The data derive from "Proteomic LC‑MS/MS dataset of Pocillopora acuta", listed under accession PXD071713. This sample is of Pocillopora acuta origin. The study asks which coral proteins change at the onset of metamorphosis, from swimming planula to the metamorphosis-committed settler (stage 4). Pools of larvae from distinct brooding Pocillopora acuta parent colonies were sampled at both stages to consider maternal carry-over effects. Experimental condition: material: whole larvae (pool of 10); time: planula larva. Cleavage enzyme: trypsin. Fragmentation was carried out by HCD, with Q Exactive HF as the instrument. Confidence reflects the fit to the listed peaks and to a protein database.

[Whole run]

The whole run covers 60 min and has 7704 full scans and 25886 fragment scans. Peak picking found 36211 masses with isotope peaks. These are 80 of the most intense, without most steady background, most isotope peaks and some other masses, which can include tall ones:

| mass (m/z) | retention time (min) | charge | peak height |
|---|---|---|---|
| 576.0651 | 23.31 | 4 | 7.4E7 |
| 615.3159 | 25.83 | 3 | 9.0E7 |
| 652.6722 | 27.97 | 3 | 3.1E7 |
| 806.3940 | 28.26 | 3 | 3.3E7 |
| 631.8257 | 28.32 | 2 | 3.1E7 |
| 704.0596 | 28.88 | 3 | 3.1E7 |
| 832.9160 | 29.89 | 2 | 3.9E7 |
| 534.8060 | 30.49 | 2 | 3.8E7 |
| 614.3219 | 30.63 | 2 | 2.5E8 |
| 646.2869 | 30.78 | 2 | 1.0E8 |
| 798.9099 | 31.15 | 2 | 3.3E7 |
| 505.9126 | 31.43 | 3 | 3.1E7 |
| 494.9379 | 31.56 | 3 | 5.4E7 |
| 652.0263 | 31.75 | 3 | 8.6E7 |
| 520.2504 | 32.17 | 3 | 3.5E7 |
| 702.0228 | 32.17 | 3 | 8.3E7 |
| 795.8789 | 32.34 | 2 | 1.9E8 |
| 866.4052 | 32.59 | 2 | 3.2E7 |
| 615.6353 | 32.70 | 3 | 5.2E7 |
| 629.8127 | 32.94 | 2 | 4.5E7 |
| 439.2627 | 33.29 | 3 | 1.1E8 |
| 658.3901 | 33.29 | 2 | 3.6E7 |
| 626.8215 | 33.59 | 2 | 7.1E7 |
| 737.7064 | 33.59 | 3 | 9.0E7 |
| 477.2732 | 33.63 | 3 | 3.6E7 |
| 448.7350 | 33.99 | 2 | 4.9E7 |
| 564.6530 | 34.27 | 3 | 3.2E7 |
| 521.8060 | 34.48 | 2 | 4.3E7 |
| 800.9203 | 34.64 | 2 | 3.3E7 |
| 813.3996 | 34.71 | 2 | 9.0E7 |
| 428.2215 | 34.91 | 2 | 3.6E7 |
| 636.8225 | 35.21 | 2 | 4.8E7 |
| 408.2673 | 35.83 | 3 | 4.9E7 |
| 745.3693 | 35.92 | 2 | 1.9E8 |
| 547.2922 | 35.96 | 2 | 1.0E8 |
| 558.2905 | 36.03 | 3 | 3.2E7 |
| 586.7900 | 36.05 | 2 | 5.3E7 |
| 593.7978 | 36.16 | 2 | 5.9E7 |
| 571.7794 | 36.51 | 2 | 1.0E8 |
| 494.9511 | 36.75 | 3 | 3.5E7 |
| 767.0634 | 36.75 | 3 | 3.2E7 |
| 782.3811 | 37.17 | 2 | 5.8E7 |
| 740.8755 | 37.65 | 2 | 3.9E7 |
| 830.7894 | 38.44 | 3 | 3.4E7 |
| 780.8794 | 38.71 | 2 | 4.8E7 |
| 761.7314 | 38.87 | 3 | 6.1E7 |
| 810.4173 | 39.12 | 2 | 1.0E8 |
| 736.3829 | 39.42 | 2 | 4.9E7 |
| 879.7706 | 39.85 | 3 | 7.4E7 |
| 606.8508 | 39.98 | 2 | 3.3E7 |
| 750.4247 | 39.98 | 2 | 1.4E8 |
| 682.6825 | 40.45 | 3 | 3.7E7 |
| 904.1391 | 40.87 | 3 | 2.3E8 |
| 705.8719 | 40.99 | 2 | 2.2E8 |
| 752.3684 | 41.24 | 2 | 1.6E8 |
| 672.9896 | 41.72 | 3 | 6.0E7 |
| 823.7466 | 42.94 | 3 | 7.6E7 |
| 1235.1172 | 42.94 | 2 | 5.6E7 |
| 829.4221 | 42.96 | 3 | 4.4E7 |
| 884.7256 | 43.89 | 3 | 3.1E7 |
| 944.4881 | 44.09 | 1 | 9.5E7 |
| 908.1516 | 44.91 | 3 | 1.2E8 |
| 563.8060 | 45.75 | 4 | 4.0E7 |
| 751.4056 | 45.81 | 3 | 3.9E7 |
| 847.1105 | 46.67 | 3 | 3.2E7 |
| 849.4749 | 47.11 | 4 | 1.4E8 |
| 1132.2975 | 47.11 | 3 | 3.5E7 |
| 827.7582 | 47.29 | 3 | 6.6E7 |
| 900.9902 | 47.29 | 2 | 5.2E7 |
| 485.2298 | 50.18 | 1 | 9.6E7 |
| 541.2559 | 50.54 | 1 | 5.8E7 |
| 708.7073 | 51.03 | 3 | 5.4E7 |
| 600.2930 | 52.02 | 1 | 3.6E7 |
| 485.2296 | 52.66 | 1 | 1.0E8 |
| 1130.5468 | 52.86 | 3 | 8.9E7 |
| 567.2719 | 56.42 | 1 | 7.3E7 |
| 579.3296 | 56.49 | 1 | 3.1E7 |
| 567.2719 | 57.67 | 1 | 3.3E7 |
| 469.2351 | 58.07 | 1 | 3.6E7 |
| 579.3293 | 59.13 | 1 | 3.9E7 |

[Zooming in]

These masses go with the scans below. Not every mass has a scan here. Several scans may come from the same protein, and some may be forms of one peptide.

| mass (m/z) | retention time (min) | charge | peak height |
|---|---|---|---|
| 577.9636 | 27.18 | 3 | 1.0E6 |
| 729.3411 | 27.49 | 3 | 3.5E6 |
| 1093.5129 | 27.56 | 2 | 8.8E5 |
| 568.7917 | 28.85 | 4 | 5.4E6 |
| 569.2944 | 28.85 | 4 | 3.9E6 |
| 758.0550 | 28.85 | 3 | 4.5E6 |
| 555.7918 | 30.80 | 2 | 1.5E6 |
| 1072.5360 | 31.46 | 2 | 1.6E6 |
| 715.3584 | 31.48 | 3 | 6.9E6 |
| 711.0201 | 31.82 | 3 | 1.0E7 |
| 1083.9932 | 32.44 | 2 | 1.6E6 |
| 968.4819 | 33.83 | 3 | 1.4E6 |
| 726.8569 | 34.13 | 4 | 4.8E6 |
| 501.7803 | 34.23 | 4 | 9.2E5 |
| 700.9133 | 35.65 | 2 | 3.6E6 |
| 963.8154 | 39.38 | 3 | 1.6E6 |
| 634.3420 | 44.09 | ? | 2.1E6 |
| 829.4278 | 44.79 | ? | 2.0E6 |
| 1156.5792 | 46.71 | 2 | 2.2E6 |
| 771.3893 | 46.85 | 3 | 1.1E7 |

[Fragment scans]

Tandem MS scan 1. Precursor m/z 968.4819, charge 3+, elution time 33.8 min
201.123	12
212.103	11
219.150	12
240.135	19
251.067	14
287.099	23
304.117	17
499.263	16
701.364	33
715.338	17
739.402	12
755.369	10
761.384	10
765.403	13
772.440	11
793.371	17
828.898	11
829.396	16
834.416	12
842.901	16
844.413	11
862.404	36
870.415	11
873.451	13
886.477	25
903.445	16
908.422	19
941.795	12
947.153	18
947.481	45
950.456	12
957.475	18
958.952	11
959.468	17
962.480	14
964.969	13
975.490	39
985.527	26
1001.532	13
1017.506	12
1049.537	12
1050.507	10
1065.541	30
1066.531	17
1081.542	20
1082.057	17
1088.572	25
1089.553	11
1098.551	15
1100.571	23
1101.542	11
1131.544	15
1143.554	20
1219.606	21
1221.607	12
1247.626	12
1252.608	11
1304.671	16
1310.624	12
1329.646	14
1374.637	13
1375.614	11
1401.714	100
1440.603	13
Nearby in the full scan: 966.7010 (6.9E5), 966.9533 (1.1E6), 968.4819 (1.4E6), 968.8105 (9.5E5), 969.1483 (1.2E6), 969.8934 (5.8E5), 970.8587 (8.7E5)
Fragment matches: 772.440 -> y7 | 886.477 -> y8 | 985.527 -> y9 | 1100.571 -> y10 | 1247.626 -> y11 | 1304.671 -> y12 | 1401.714 -> y13 | 701.364 -> y13²⁺ | 765.403 -> y14²⁺ | 903.445 -> y16²⁺ | 1017.506 -> y18²⁺ | 1081.542 -> y19²⁺ | 1252.608 -> y22²⁺ | 287.099 -> b3 | 870.415 -> b8 | 1098.551 -> b10 | 1374.637 -> b12 | 828.898 -> b15²⁺ | 1310.624 -> b12-CH4SO | 947.153 -> precursor-CH4SO³⁺ | 962.480 -> precursor-H2O³⁺ | 829.396 -> b15²⁺ iso1 | 947.481 -> precursor-CH4SO³⁺ iso1
Proposed sequence: NGDLDQVKDIM(+15.99)EKPGFDVNAEILNGR (confidence 0.99)

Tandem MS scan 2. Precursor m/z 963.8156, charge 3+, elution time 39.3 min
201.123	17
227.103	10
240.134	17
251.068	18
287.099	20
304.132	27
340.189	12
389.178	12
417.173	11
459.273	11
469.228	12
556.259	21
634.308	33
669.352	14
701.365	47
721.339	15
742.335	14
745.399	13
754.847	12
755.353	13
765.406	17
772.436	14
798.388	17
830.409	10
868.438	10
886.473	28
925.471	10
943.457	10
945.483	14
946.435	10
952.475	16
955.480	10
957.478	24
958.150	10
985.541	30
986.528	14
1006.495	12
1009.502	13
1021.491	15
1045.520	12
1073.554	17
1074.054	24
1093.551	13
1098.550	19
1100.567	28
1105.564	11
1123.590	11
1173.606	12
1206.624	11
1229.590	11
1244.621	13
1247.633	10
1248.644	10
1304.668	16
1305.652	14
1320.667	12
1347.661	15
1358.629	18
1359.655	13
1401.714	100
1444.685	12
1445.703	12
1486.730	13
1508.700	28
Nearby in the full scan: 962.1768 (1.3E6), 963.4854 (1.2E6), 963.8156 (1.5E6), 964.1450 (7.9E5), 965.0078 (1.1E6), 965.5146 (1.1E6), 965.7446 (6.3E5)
Fragment matches: 459.273 -> y4 | 772.436 -> y7 | 886.473 -> y8 | 985.541 -> y9 | 1100.567 -> y10 | 1247.633 -> y11 | 1304.668 -> y12 | 1401.714 -> y13 | 701.365 -> y13²⁺ | 765.406 -> y14²⁺ | 1009.502 -> y18²⁺ | 1073.554 -> y19²⁺ | 1244.621 -> y22²⁺ | 287.099 -> b3 | 742.335 -> b7 | 1098.550 -> b10 | 1229.590 -> b11 | 1358.629 -> b12 | 1486.730 -> b13 | 957.478 -> precursor-NH3³⁺ | 1074.054 -> y19²⁺ iso1 | 1248.644 -> y11 iso1
Proposed sequence: NGDLDQVKDIMEKPGFDVNAEILNGR at M+2 (confidence 0.99)

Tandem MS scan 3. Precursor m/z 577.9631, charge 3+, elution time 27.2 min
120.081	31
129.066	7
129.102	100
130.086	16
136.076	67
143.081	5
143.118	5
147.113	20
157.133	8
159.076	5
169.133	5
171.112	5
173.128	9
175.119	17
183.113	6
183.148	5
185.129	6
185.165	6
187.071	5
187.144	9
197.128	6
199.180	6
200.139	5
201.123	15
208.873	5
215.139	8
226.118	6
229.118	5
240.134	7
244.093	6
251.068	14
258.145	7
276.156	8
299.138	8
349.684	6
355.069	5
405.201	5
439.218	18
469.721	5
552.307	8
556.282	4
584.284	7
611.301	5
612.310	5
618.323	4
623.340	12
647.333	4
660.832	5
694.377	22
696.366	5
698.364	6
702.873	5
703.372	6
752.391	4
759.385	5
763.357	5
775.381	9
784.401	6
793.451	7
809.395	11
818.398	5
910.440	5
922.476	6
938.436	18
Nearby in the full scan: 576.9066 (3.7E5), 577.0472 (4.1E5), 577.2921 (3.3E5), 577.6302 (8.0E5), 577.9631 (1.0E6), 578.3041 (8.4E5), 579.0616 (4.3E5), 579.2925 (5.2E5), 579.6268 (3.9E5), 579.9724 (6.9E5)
Fragment matches: 147.113 -> y1 | 276.156 -> y2 | 439.218 -> y3 | 552.307 -> y4 | 623.340 -> y5 | 694.377 -> y6 | 793.451 -> y7 | 922.476 -> y8 | 702.873 -> y12²⁺ | 784.401 -> y13²⁺ | 584.284 -> b4 | 809.395 -> b6 | 405.201 -> b6²⁺ | 938.436 -> b7 | 469.721 -> b7²⁺ | 129.102 -> y1-H2O | 130.086 -> y1-NH3 | 258.145 -> y2-H2O | 299.138 -> a2 | 910.440 -> a7 | 136.076 -> imm(Y) | 703.372 -> y12²⁺ iso1
Proposed sequence: YYRTPQEVAAIYEK at M+1 (confidence 0.99)

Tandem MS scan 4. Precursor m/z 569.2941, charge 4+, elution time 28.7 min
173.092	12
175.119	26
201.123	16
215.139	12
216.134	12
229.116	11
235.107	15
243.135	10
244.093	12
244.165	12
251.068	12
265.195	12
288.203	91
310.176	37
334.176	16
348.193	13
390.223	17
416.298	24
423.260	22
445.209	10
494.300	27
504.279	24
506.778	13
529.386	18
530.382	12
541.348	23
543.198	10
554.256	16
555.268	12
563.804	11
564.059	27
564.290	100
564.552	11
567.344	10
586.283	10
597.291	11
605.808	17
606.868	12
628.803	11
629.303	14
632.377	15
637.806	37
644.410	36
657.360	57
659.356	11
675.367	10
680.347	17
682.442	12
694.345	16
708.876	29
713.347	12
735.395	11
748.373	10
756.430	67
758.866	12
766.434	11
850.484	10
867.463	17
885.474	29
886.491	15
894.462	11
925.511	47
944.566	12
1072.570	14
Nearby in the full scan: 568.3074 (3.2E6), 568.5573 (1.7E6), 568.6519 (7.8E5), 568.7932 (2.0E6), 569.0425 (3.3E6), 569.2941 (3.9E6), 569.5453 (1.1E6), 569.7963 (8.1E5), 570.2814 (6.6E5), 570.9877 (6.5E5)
Fragment matches: 310.176 -> y2 | 423.260 -> y3 | 494.300 -> y4 | 657.360 -> y5 | 756.430 -> y6 | 885.474 -> y7 | 506.778 -> b9²⁺ | 564.290 -> b10²⁺ | 637.806 -> b11²⁺ | 694.345 -> b12²⁺ | 758.866 -> b13²⁺ | 867.463 -> b8-NH3 | 628.803 -> b11-H2O²⁺ | 334.176 -> internal-VYA | 348.193 -> internal-YAL | 629.303 -> b11-H2O²⁺ iso1
Proposed sequence: KLSKQPSDQDM(+15.99)LEVYALYK at M+2 (confidence 0.99)

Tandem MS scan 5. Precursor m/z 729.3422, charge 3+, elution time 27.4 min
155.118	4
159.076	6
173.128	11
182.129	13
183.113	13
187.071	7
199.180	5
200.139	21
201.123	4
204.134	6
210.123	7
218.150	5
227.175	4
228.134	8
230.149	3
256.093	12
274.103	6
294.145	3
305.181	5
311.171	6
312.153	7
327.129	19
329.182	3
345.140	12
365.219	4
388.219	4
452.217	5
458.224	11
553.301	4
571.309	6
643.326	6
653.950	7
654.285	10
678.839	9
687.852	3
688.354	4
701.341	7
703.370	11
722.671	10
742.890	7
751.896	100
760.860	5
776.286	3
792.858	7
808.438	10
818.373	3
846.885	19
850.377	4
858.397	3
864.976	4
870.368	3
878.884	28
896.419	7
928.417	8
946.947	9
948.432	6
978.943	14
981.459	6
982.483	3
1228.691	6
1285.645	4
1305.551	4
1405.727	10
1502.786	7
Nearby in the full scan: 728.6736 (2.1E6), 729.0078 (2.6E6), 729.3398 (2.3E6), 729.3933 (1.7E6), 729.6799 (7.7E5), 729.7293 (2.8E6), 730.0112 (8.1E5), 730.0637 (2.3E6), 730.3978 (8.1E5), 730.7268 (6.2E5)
Fragment matches: 204.134 -> y2 | 305.181 -> y3 | 452.217 -> y4 | 981.459 -> y9 | 792.858 -> y14²⁺ | 850.377 -> y15²⁺ | 878.884 -> y16²⁺ | 928.417 -> y17²⁺ | 978.943 -> y18²⁺ | 228.134 -> b2 | 329.182 -> b3 | 388.219 -> y4-CH4SO | 760.860 -> y14-CH4SO²⁺ | 818.373 -> y15-CH4SO²⁺ | 846.885 -> y16-CH4SO²⁺ | 870.368 -> y16-NH3²⁺ | 896.419 -> y17-CH4SO²⁺ | 946.947 -> y18-CH4SO²⁺ | 210.123 -> b2-H2O | 311.171 -> b3-H2O | 312.153 -> b3-NH3 | 858.397 -> b16-NH3²⁺ | 200.139 -> a2 | 722.671 -> precursor-H2O³⁺ | 327.129 -> internal-NTE-H2O | 345.140 -> internal-NTE
Proposed sequence: QVTVGDCNTERPGFLDM[+15.9949]TGK at M+2 (confidence 0.85)

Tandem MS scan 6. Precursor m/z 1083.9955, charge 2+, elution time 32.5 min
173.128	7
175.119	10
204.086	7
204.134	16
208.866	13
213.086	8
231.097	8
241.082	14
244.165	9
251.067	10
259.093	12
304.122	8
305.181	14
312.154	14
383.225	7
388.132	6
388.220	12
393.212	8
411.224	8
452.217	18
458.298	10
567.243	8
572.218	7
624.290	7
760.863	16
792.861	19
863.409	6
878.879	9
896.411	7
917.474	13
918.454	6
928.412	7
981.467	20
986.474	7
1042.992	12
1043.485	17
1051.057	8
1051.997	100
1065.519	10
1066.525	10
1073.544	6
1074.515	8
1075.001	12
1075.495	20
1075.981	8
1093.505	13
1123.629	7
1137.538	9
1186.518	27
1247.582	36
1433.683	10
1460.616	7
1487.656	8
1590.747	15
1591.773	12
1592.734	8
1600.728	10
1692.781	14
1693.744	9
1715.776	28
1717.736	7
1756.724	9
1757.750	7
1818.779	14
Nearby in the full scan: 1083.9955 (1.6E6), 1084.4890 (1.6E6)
Fragment matches: 204.134 -> y2 | 305.181 -> y3 | 452.217 -> y4 | 567.243 -> y5 | 981.467 -> y9 | 792.861 -> y14²⁺ | 878.879 -> y16²⁺ | 928.412 -> y17²⁺ | 312.154 -> b3 | 411.224 -> b4 | 1186.518 -> b11 | 1487.656 -> b14 | 1600.728 -> b15 | 1715.776 -> b16 | 388.220 -> y4-CH4SO | 917.474 -> y9-CH4SO | 760.863 -> y14-CH4SO²⁺ | 393.212 -> b4-H2O | 383.225 -> a4 | 1051.997 -> precursor-CH4SO²⁺
Proposed sequence: [-17.0265]-QVTVGDCNTERPGFLDM[+15.9949]TGK (confidence 0.90)

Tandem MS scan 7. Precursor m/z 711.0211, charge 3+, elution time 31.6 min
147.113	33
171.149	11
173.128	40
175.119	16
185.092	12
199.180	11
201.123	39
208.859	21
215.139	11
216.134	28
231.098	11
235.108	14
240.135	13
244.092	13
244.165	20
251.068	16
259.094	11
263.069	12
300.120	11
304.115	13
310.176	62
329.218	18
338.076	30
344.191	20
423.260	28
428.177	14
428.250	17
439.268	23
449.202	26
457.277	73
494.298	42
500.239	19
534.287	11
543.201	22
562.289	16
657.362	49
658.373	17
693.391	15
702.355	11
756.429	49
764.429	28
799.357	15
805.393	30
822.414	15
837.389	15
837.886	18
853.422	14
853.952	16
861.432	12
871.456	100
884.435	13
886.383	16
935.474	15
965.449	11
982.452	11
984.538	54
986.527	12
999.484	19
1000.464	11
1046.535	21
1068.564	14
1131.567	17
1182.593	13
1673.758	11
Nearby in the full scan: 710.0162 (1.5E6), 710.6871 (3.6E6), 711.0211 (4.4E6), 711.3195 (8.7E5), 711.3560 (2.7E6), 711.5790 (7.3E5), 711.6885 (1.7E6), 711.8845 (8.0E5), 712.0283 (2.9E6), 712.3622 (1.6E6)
Fragment matches: 147.113 -> y1 | 310.176 -> y2 | 423.260 -> y3 | 494.298 -> y4 | 657.362 -> y5 | 756.429 -> y6 | 201.123 -> b2 | 329.218 -> b3 | 457.277 -> b4 | 500.239 -> b9²⁺ | 439.268 -> b4-H2O | 982.452 -> b9-NH3 | 173.128 -> a2 | 300.120 -> internal-PSD | 344.191 -> internal-SKQ | 428.177 -> internal-QPSD | 543.201 -> internal-PSDQD
Proposed sequence: LSKQPSDQDMLEVYALYK at M+3 (confidence 0.75); else LSKQPSDQ(+0.98)DMLEVYALYK at M+2 (confidence 0.10)
Deamidation and a 13C precursor both add about 1 Da.

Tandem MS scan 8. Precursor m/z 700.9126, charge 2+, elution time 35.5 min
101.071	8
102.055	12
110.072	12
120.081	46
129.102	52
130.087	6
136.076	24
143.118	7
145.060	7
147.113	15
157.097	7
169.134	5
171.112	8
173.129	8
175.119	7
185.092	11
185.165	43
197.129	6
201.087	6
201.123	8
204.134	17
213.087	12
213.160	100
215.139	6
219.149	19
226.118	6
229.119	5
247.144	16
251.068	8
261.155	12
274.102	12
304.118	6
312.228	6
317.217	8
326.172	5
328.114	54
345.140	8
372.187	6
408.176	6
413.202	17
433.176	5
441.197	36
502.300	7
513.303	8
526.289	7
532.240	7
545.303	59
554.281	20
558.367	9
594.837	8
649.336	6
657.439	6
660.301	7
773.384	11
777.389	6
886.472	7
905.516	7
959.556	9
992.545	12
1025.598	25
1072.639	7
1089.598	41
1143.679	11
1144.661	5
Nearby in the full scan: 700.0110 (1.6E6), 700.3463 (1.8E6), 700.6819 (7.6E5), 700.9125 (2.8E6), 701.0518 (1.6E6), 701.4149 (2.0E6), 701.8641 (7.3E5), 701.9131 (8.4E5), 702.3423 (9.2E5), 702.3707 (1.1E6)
Fragment matches: 147.113 -> y1 | 204.134 -> y2 | 317.217 -> y3 | 558.367 -> y6 | 905.516 -> y9 | 992.545 -> y10 | 1089.598 -> y11 | 545.303 -> y11²⁺ | 594.837 -> y12²⁺ | 213.160 -> b2 | 312.228 -> b3 | 129.102 -> y1-H2O | 130.087 -> y1-NH3 | 1025.598 -> y11-CH4SO | 513.303 -> y11-CH4SO²⁺ | 185.165 -> a2 | 433.176 -> internal-PSTM(+15.99) | 532.240 -> internal-PSTM(+15.99)V
Proposed sequence: VLVPSTM(+15.99)VGAIIGK (confidence 0.99)

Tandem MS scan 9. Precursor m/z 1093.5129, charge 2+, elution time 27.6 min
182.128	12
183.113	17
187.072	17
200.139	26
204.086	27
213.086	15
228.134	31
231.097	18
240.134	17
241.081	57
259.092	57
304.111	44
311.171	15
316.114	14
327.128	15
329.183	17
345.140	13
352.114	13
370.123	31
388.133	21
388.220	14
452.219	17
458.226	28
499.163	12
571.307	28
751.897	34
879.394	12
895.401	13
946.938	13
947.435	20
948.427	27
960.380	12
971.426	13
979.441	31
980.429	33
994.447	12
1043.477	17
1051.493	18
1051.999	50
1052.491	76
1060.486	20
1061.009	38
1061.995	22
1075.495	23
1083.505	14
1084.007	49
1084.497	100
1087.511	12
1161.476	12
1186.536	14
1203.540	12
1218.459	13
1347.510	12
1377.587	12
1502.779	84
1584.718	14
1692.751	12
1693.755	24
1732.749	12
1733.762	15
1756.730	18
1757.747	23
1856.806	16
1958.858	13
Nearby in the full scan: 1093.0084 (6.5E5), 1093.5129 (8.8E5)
Fragment matches: 452.219 -> y4 | 1584.718 -> y14 | 228.134 -> b2 | 329.183 -> b3 | 1203.540 -> b11 | 388.220 -> y4-CH4SO | 311.171 -> b3-H2O | 200.139 -> a2 | 1083.505 -> precursor-H2O²⁺ | 1084.007 -> precursor-NH3²⁺
Proposed sequence: QVTVGDCNTERPGFLDM[+15.9949]TGK at M+2 (confidence 0.55)

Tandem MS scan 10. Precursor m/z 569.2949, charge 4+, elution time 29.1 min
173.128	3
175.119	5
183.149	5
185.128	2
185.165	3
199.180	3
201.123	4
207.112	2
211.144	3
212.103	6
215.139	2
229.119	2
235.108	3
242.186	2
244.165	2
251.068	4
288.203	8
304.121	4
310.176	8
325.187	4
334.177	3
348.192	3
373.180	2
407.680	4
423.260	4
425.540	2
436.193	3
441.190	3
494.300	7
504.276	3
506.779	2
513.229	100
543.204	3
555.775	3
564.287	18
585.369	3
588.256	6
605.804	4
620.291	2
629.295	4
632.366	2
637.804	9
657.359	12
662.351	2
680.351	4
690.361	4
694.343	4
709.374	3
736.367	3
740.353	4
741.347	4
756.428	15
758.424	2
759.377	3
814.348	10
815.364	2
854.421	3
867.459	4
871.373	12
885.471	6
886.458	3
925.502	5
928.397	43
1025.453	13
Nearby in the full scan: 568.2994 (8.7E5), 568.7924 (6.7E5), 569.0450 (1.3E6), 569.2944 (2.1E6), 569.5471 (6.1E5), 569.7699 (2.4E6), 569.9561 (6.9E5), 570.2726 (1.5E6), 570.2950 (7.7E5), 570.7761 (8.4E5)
Fragment matches: 310.176 -> y2 | 423.260 -> y3 | 494.300 -> y4 | 657.359 -> y5 | 756.428 -> y6 | 885.471 -> y7 | 242.186 -> b2 | 585.369 -> b5 | 506.779 -> b9²⁺ | 564.287 -> b10²⁺ | 637.804 -> b11²⁺ | 425.540 -> b11³⁺ | 694.343 -> b12²⁺ | 867.459 -> b8-NH3 | 555.775 -> b10-NH3²⁺ | 629.295 -> b11-NH3²⁺ | 334.177 -> internal-VYA | 348.192 -> internal-YAL | 543.204 -> internal-PSDQD
Proposed sequence: KLSKQPSDQDM(+15.99)LEVYALYK at M+2 (confidence 0.99)

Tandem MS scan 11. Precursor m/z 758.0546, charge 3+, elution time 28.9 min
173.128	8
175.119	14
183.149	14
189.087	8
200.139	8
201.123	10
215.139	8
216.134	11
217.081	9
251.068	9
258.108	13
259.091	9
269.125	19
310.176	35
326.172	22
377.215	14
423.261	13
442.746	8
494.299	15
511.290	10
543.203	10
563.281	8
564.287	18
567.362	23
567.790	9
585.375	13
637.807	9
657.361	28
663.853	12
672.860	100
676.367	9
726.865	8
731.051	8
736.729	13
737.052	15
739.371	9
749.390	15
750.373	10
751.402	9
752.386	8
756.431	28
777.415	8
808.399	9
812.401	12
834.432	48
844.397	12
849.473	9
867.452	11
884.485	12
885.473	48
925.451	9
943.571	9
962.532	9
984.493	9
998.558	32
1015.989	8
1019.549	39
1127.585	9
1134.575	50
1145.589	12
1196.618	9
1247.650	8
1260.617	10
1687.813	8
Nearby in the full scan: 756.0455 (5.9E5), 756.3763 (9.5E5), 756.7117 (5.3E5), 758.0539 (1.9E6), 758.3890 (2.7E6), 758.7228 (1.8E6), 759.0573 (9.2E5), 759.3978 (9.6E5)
Fragment matches: 310.176 -> y2 | 423.261 -> y3 | 494.299 -> y4 | 657.361 -> y5 | 756.431 -> y6 | 885.473 -> y7 | 998.558 -> y8 | 1145.589 -> y9 | 1260.617 -> y10 | 1687.813 -> y14 | 844.397 -> y14²⁺ | 1015.989 -> y17²⁺ | 585.375 -> b5 | 884.485 -> b8 | 442.746 -> b8²⁺ | 1127.585 -> b10 | 564.287 -> b10²⁺ | 637.807 -> b11²⁺ | 808.399 -> b14²⁺ | 925.451 -> b16²⁺ | 1196.618 -> y10-CH4SO | 812.401 -> y14-CH4SO²⁺ | 567.362 -> b5-H2O | 867.452 -> b8-NH3 | 736.729 -> precursor-CH4SO³⁺ | 752.386 -> precursor-NH3³⁺ | 543.203 -> internal-PSDQD
Proposed sequence: KLSKQPSDQDM(+15.99)LEVYALYK (confidence 0.99)

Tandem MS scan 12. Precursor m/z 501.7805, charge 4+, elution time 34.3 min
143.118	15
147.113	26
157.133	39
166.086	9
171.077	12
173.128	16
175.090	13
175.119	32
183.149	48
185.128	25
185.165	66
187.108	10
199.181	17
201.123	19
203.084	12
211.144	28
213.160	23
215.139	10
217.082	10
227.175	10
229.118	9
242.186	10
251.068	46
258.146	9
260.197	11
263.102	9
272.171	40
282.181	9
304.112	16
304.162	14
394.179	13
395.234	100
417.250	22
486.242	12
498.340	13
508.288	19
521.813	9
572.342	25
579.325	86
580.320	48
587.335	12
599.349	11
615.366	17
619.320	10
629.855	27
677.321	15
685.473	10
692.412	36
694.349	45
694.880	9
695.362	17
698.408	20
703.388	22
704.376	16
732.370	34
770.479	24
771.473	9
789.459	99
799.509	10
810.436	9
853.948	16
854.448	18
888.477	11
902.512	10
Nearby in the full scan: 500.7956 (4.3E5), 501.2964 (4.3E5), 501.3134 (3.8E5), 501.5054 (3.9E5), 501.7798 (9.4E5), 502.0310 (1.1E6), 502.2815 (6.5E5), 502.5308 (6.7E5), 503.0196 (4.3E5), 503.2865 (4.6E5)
Fragment matches: 147.113 -> y1 | 260.197 -> y2 | 770.479 -> y7 | 521.813 -> y10²⁺ | 572.342 -> y11²⁺ | 629.855 -> y12²⁺ | 703.388 -> y13²⁺ | 810.436 -> y15²⁺ | 853.948 -> y16²⁺ | 185.128 -> b2 | 599.349 -> b6 | 242.186 -> y2-H2O | 694.880 -> y13-NH3²⁺ | 157.133 -> a2 | 854.448 -> y16²⁺ iso1
Proposed sequence: LAISDVFDTSGKPKADVLK (confidence 0.99)

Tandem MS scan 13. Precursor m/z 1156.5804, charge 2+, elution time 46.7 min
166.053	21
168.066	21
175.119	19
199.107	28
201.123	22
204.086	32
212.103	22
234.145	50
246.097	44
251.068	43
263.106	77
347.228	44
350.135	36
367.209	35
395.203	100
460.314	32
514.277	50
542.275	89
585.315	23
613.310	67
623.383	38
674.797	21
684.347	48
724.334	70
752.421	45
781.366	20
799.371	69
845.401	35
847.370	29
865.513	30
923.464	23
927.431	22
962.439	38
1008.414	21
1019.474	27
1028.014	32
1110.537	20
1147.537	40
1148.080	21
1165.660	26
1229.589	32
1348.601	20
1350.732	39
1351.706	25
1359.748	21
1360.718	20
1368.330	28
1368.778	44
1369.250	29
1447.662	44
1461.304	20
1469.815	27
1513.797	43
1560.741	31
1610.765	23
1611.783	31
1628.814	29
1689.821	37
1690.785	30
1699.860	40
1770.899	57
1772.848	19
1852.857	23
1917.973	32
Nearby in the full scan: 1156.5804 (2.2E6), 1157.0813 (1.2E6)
Fragment matches: 234.145 -> y2 | 347.228 -> y3 | 460.314 -> y4 | 623.383 -> y5 | 752.421 -> y6 | 865.513 -> y7 | 1165.660 -> y10 | 1350.732 -> y12 | 1513.797 -> y13 | 1628.814 -> y14 | 1699.860 -> y15 | 1770.899 -> y16 | 1917.973 -> y17 | 1028.014 -> y18²⁺ | 395.203 -> b4 | 542.275 -> b5 | 613.310 -> b6 | 684.347 -> b7 | 799.371 -> b8 | 962.439 -> b9 | 1019.474 -> b10 | 1147.537 -> b11 | 1348.601 -> b13 | 674.797 -> b13²⁺ | 1447.662 -> b14 | 724.334 -> b14²⁺ | 1560.741 -> b15 | 845.401 -> b16²⁺ | 1852.857 -> b17 | 1611.783 -> y14-NH3 | 781.366 -> b8-H2O | 367.209 -> a4 | 514.277 -> a5 | 585.315 -> a6 | 1148.080 -> precursor-NH3²⁺ | 201.123 -> internal-LS | 350.135 -> internal-ADY
Proposed sequence: SGIHFAADYGQSNVIEYLLSK (confidence 0.50); else SGIHFAADYGQSNVIEYLISK (confidence 0.50)
The sequence fits with Ile and with Leu.

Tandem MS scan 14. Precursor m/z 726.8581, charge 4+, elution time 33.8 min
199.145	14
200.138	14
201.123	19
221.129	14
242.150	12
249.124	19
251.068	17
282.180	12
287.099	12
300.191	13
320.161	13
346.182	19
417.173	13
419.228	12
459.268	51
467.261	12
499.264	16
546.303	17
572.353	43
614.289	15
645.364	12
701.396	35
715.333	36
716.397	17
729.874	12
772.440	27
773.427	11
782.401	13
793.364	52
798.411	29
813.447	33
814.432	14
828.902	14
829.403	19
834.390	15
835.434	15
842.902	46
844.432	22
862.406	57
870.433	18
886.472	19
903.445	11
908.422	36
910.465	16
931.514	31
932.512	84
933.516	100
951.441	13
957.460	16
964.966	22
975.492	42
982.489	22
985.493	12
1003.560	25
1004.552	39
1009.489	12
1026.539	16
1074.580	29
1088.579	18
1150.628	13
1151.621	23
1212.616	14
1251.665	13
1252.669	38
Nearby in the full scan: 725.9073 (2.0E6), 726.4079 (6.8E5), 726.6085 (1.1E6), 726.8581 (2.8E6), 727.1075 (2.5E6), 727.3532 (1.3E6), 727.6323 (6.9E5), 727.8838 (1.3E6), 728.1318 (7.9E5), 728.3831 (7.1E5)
Fragment matches: 346.182 -> y3 | 459.268 -> y4 | 572.353 -> y5 | 701.396 -> y6 | 772.440 -> y7 | 886.472 -> y8 | 903.445 -> y16²⁺ | 835.434 -> y22³⁺ | 287.099 -> b3 | 870.433 -> b8 | 828.902 -> b15²⁺ | 1009.489 -> b18²⁺ | 614.289 -> b11-H2O²⁺ | 951.441 -> b17-NH3²⁺ | 829.403 -> b15²⁺ iso1
Proposed sequence: NGDLDQVKDIM(+15.99)EKPGFDVNAEILNGR at M+1 (confidence 0.50); else NGDLDQVKDIMEKP(+15.99)GFDVNAEILNGR at M+1 (confidence 0.35)
Positional isomers that this scan does not fully resolve.
Probably mixed in: VFDEKNGDRPESPNVMIIFTDGGTHK [z=4] - 499.264 -> y5 | 862.406 -> y8 | 975.492 -> y9 | 1088.579 -> y10

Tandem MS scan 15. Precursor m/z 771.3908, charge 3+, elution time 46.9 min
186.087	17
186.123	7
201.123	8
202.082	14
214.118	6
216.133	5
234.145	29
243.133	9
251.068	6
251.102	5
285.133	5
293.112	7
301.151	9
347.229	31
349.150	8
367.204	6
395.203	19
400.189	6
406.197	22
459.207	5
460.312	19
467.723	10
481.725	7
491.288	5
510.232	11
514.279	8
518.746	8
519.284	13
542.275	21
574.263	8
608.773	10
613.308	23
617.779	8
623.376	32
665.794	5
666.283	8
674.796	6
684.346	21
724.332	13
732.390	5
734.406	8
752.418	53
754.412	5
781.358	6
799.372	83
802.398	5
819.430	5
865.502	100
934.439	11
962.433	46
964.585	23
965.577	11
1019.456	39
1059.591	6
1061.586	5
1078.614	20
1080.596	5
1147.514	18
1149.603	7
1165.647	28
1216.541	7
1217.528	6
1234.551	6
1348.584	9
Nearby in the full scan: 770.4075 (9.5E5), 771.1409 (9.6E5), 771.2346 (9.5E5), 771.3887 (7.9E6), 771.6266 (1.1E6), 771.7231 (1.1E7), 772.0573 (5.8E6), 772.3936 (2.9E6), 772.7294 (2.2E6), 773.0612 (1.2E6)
Fragment matches: 234.145 -> y2 | 347.229 -> y3 | 460.312 -> y4 | 623.376 -> y5 | 752.418 -> y6 | 865.502 -> y7 | 1078.614 -> y9 | 1165.647 -> y10 | 395.203 -> b4 | 542.275 -> b5 | 613.308 -> b6 | 684.346 -> b7 | 799.372 -> b8 | 400.189 -> b8²⁺ | 962.433 -> b9 | 481.725 -> b9²⁺ | 1019.456 -> b10 | 510.232 -> b10²⁺ | 1147.514 -> b11 | 574.263 -> b11²⁺ | 1234.551 -> b12 | 617.779 -> b12²⁺ | 1348.584 -> b13 | 674.796 -> b13²⁺ | 724.332 -> b14²⁺ | 216.133 -> y2-H2O | 734.406 -> y6-H2O | 1061.586 -> y9-NH3 | 781.358 -> b8-H2O | 1216.541 -> b12-H2O | 1217.528 -> b12-NH3 | 608.773 -> b12-H2O²⁺ | 665.794 -> b13-H2O²⁺ | 666.283 -> b13-NH3²⁺ | 514.279 -> a5 | 934.439 -> a9 | 186.087 -> internal-GQ | 186.123 -> internal-NV-CO | 201.123 -> internal-LS | 202.082 -> internal-SN | 214.118 -> internal-NV | 243.133 -> internal-IE | 285.133 -> internal-HF | 293.112 -> internal-EY | 301.151 -> internal-SNV | 349.150 -> internal-YGQ | 406.197 -> internal-IEY | 519.284 -> internal-IEYL
Proposed sequence: SGIHFAADYGQSNVIEYLLSK (confidence 0.50); else SGIHFAADYGQSNVIEYLISK (confidence 0.50)
The sequence fits with Ile and with Leu.

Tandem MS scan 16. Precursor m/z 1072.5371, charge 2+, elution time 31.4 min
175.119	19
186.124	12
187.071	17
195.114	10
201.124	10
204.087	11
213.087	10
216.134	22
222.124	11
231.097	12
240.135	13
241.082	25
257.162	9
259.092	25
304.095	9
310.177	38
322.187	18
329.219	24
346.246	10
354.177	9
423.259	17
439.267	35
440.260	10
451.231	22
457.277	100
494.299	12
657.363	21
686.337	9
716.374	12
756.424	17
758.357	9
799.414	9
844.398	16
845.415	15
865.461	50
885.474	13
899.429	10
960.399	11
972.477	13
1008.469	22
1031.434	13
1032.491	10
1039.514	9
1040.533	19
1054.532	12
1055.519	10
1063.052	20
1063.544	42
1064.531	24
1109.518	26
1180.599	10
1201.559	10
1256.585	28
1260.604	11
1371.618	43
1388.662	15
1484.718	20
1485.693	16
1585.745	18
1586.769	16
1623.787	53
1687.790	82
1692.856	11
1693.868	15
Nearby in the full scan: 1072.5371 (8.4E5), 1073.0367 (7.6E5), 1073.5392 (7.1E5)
Against scan 11, this peptide measures about 128.08 Da lighter. Shared peaks include scan 11's y2, y3, y4, y5, y6, y7, y14 and y14²⁺.
Fragment matches: 310.177 -> y2 | 423.259 -> y3 | 494.299 -> y4 | 657.363 -> y5 | 756.424 -> y6 | 885.474 -> y7 | 1687.790 -> y14 | 844.398 -> y14²⁺ | 972.477 -> y16²⁺ | 201.124 -> b2 | 329.219 -> b3 | 457.277 -> b4 | 1485.693 -> y12-H2O | 1623.787 -> y14-CH4SO | 899.429 -> y15-H2O²⁺ | 439.267 -> b4-H2O | 1371.618 -> b12-NH3 | 1586.769 -> b14-CH4SO | 1040.533 -> precursor-CH4SO²⁺ | 216.134 -> internal-SK | 257.162 -> internal-KQ
Proposed sequence: LSKQPSDQDM(+15.99)LEVYALYK (confidence 0.99)

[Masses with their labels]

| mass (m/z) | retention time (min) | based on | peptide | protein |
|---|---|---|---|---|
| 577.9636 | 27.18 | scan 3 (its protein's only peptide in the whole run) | YYRTPQEVAAIYEK at M+1 | chitinase (A0A3M6ULX5) (rests on one peptide) |
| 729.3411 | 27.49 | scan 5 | QVTVGDCNTERPGFLDM[+15.9949]TGK at M+2 | ACB domain-containing protein (A0AAU9WT36) |
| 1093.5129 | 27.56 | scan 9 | QVTVGDCNTERPGFLDM[+15.9949]TGK at M+2 (uncertain) | ACB domain-containing protein (A0AAU9WT36), if the peptide is right |
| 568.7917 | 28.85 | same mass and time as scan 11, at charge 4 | KLSKQPSDQDM(+15.99)LEVYALYK | ACB domain-containing protein (A0AAU9WT36) |
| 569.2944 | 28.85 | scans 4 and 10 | KLSKQPSDQDM(+15.99)LEVYALYK at M+2 | ACB domain-containing protein (A0AAU9WT36) |
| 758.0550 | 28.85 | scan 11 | KLSKQPSDQDM(+15.99)LEVYALYK | ACB domain-containing protein (A0AAU9WT36) |
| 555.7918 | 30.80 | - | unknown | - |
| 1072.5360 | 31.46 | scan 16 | LSKQPSDQDM(+15.99)LEVYALYK | ACB domain-containing protein (A0AAU9WT36) |
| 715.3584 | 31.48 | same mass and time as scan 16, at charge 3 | LSKQPSDQDM(+15.99)LEVYALYK | ACB domain-containing protein (A0AAU9WT36) |
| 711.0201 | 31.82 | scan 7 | LSKQPSDQDMLEVYALYK at M+3 (uncertain) | ACB domain-containing protein (A0AAU9WT36) |
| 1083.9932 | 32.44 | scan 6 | [-17.0265]-QVTVGDCNTERPGFLDM[+15.9949]TGK | ACB domain-containing protein (A0AAU9WT36) |
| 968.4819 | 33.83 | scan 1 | NGDLDQVKDIM(+15.99)EKPGFDVNAEILNGR | Uncharacterized protein (A0A3M6UFP8) |
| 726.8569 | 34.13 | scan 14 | NGDLDQVKDIM(+15.99)EKPGFDVNAEILNGR at M+1 (site uncertain) | Uncharacterized protein (A0A3M6UFP8) |
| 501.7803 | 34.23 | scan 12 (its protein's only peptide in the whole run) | LAISDVFDTSGKPKADVLK | Serine/threonine-protein phosphatase (A0A3M6UNL7) (rests on one peptide) |
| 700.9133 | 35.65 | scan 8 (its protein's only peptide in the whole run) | VLVPSTM(+15.99)VGAIIGK | K Homology domain-containing protein (A0A3M6U120) (rests on one peptide) |
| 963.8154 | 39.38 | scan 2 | NGDLDQVKDIMEKPGFDVNAEILNGR at M+2 | Uncharacterized protein (A0A3M6UFP8) |
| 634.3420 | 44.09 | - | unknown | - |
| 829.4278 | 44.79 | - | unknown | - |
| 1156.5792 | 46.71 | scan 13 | SGIHFAADYGQSNVIEYLLSK (I or L uncertain) | Uncharacterized protein (A0A3M6UFP8) |
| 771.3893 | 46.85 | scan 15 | SGIHFAADYGQSNVIEYLLSK (I or L uncertain) | Uncharacterized protein (A0A3M6UFP8) |

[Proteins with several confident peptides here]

- Scans 1, 2, 13, 14 and 15: 2 peptides of Uncharacterized protein (pdam_00013786, A0A3M6UFP8, Pocillopora damicornis). These scans cover residues 11-57 of its 118 residues.
- Scans 4, 5, 6, 7, 10, 11 and 16: 3 peptides of ACB domain-containing protein (PMEA_00011354, A0AAU9WT36, Pocillopora meandrina). These scans cover residues 9-47 of its 62 residues. Scan 9 may belong here too.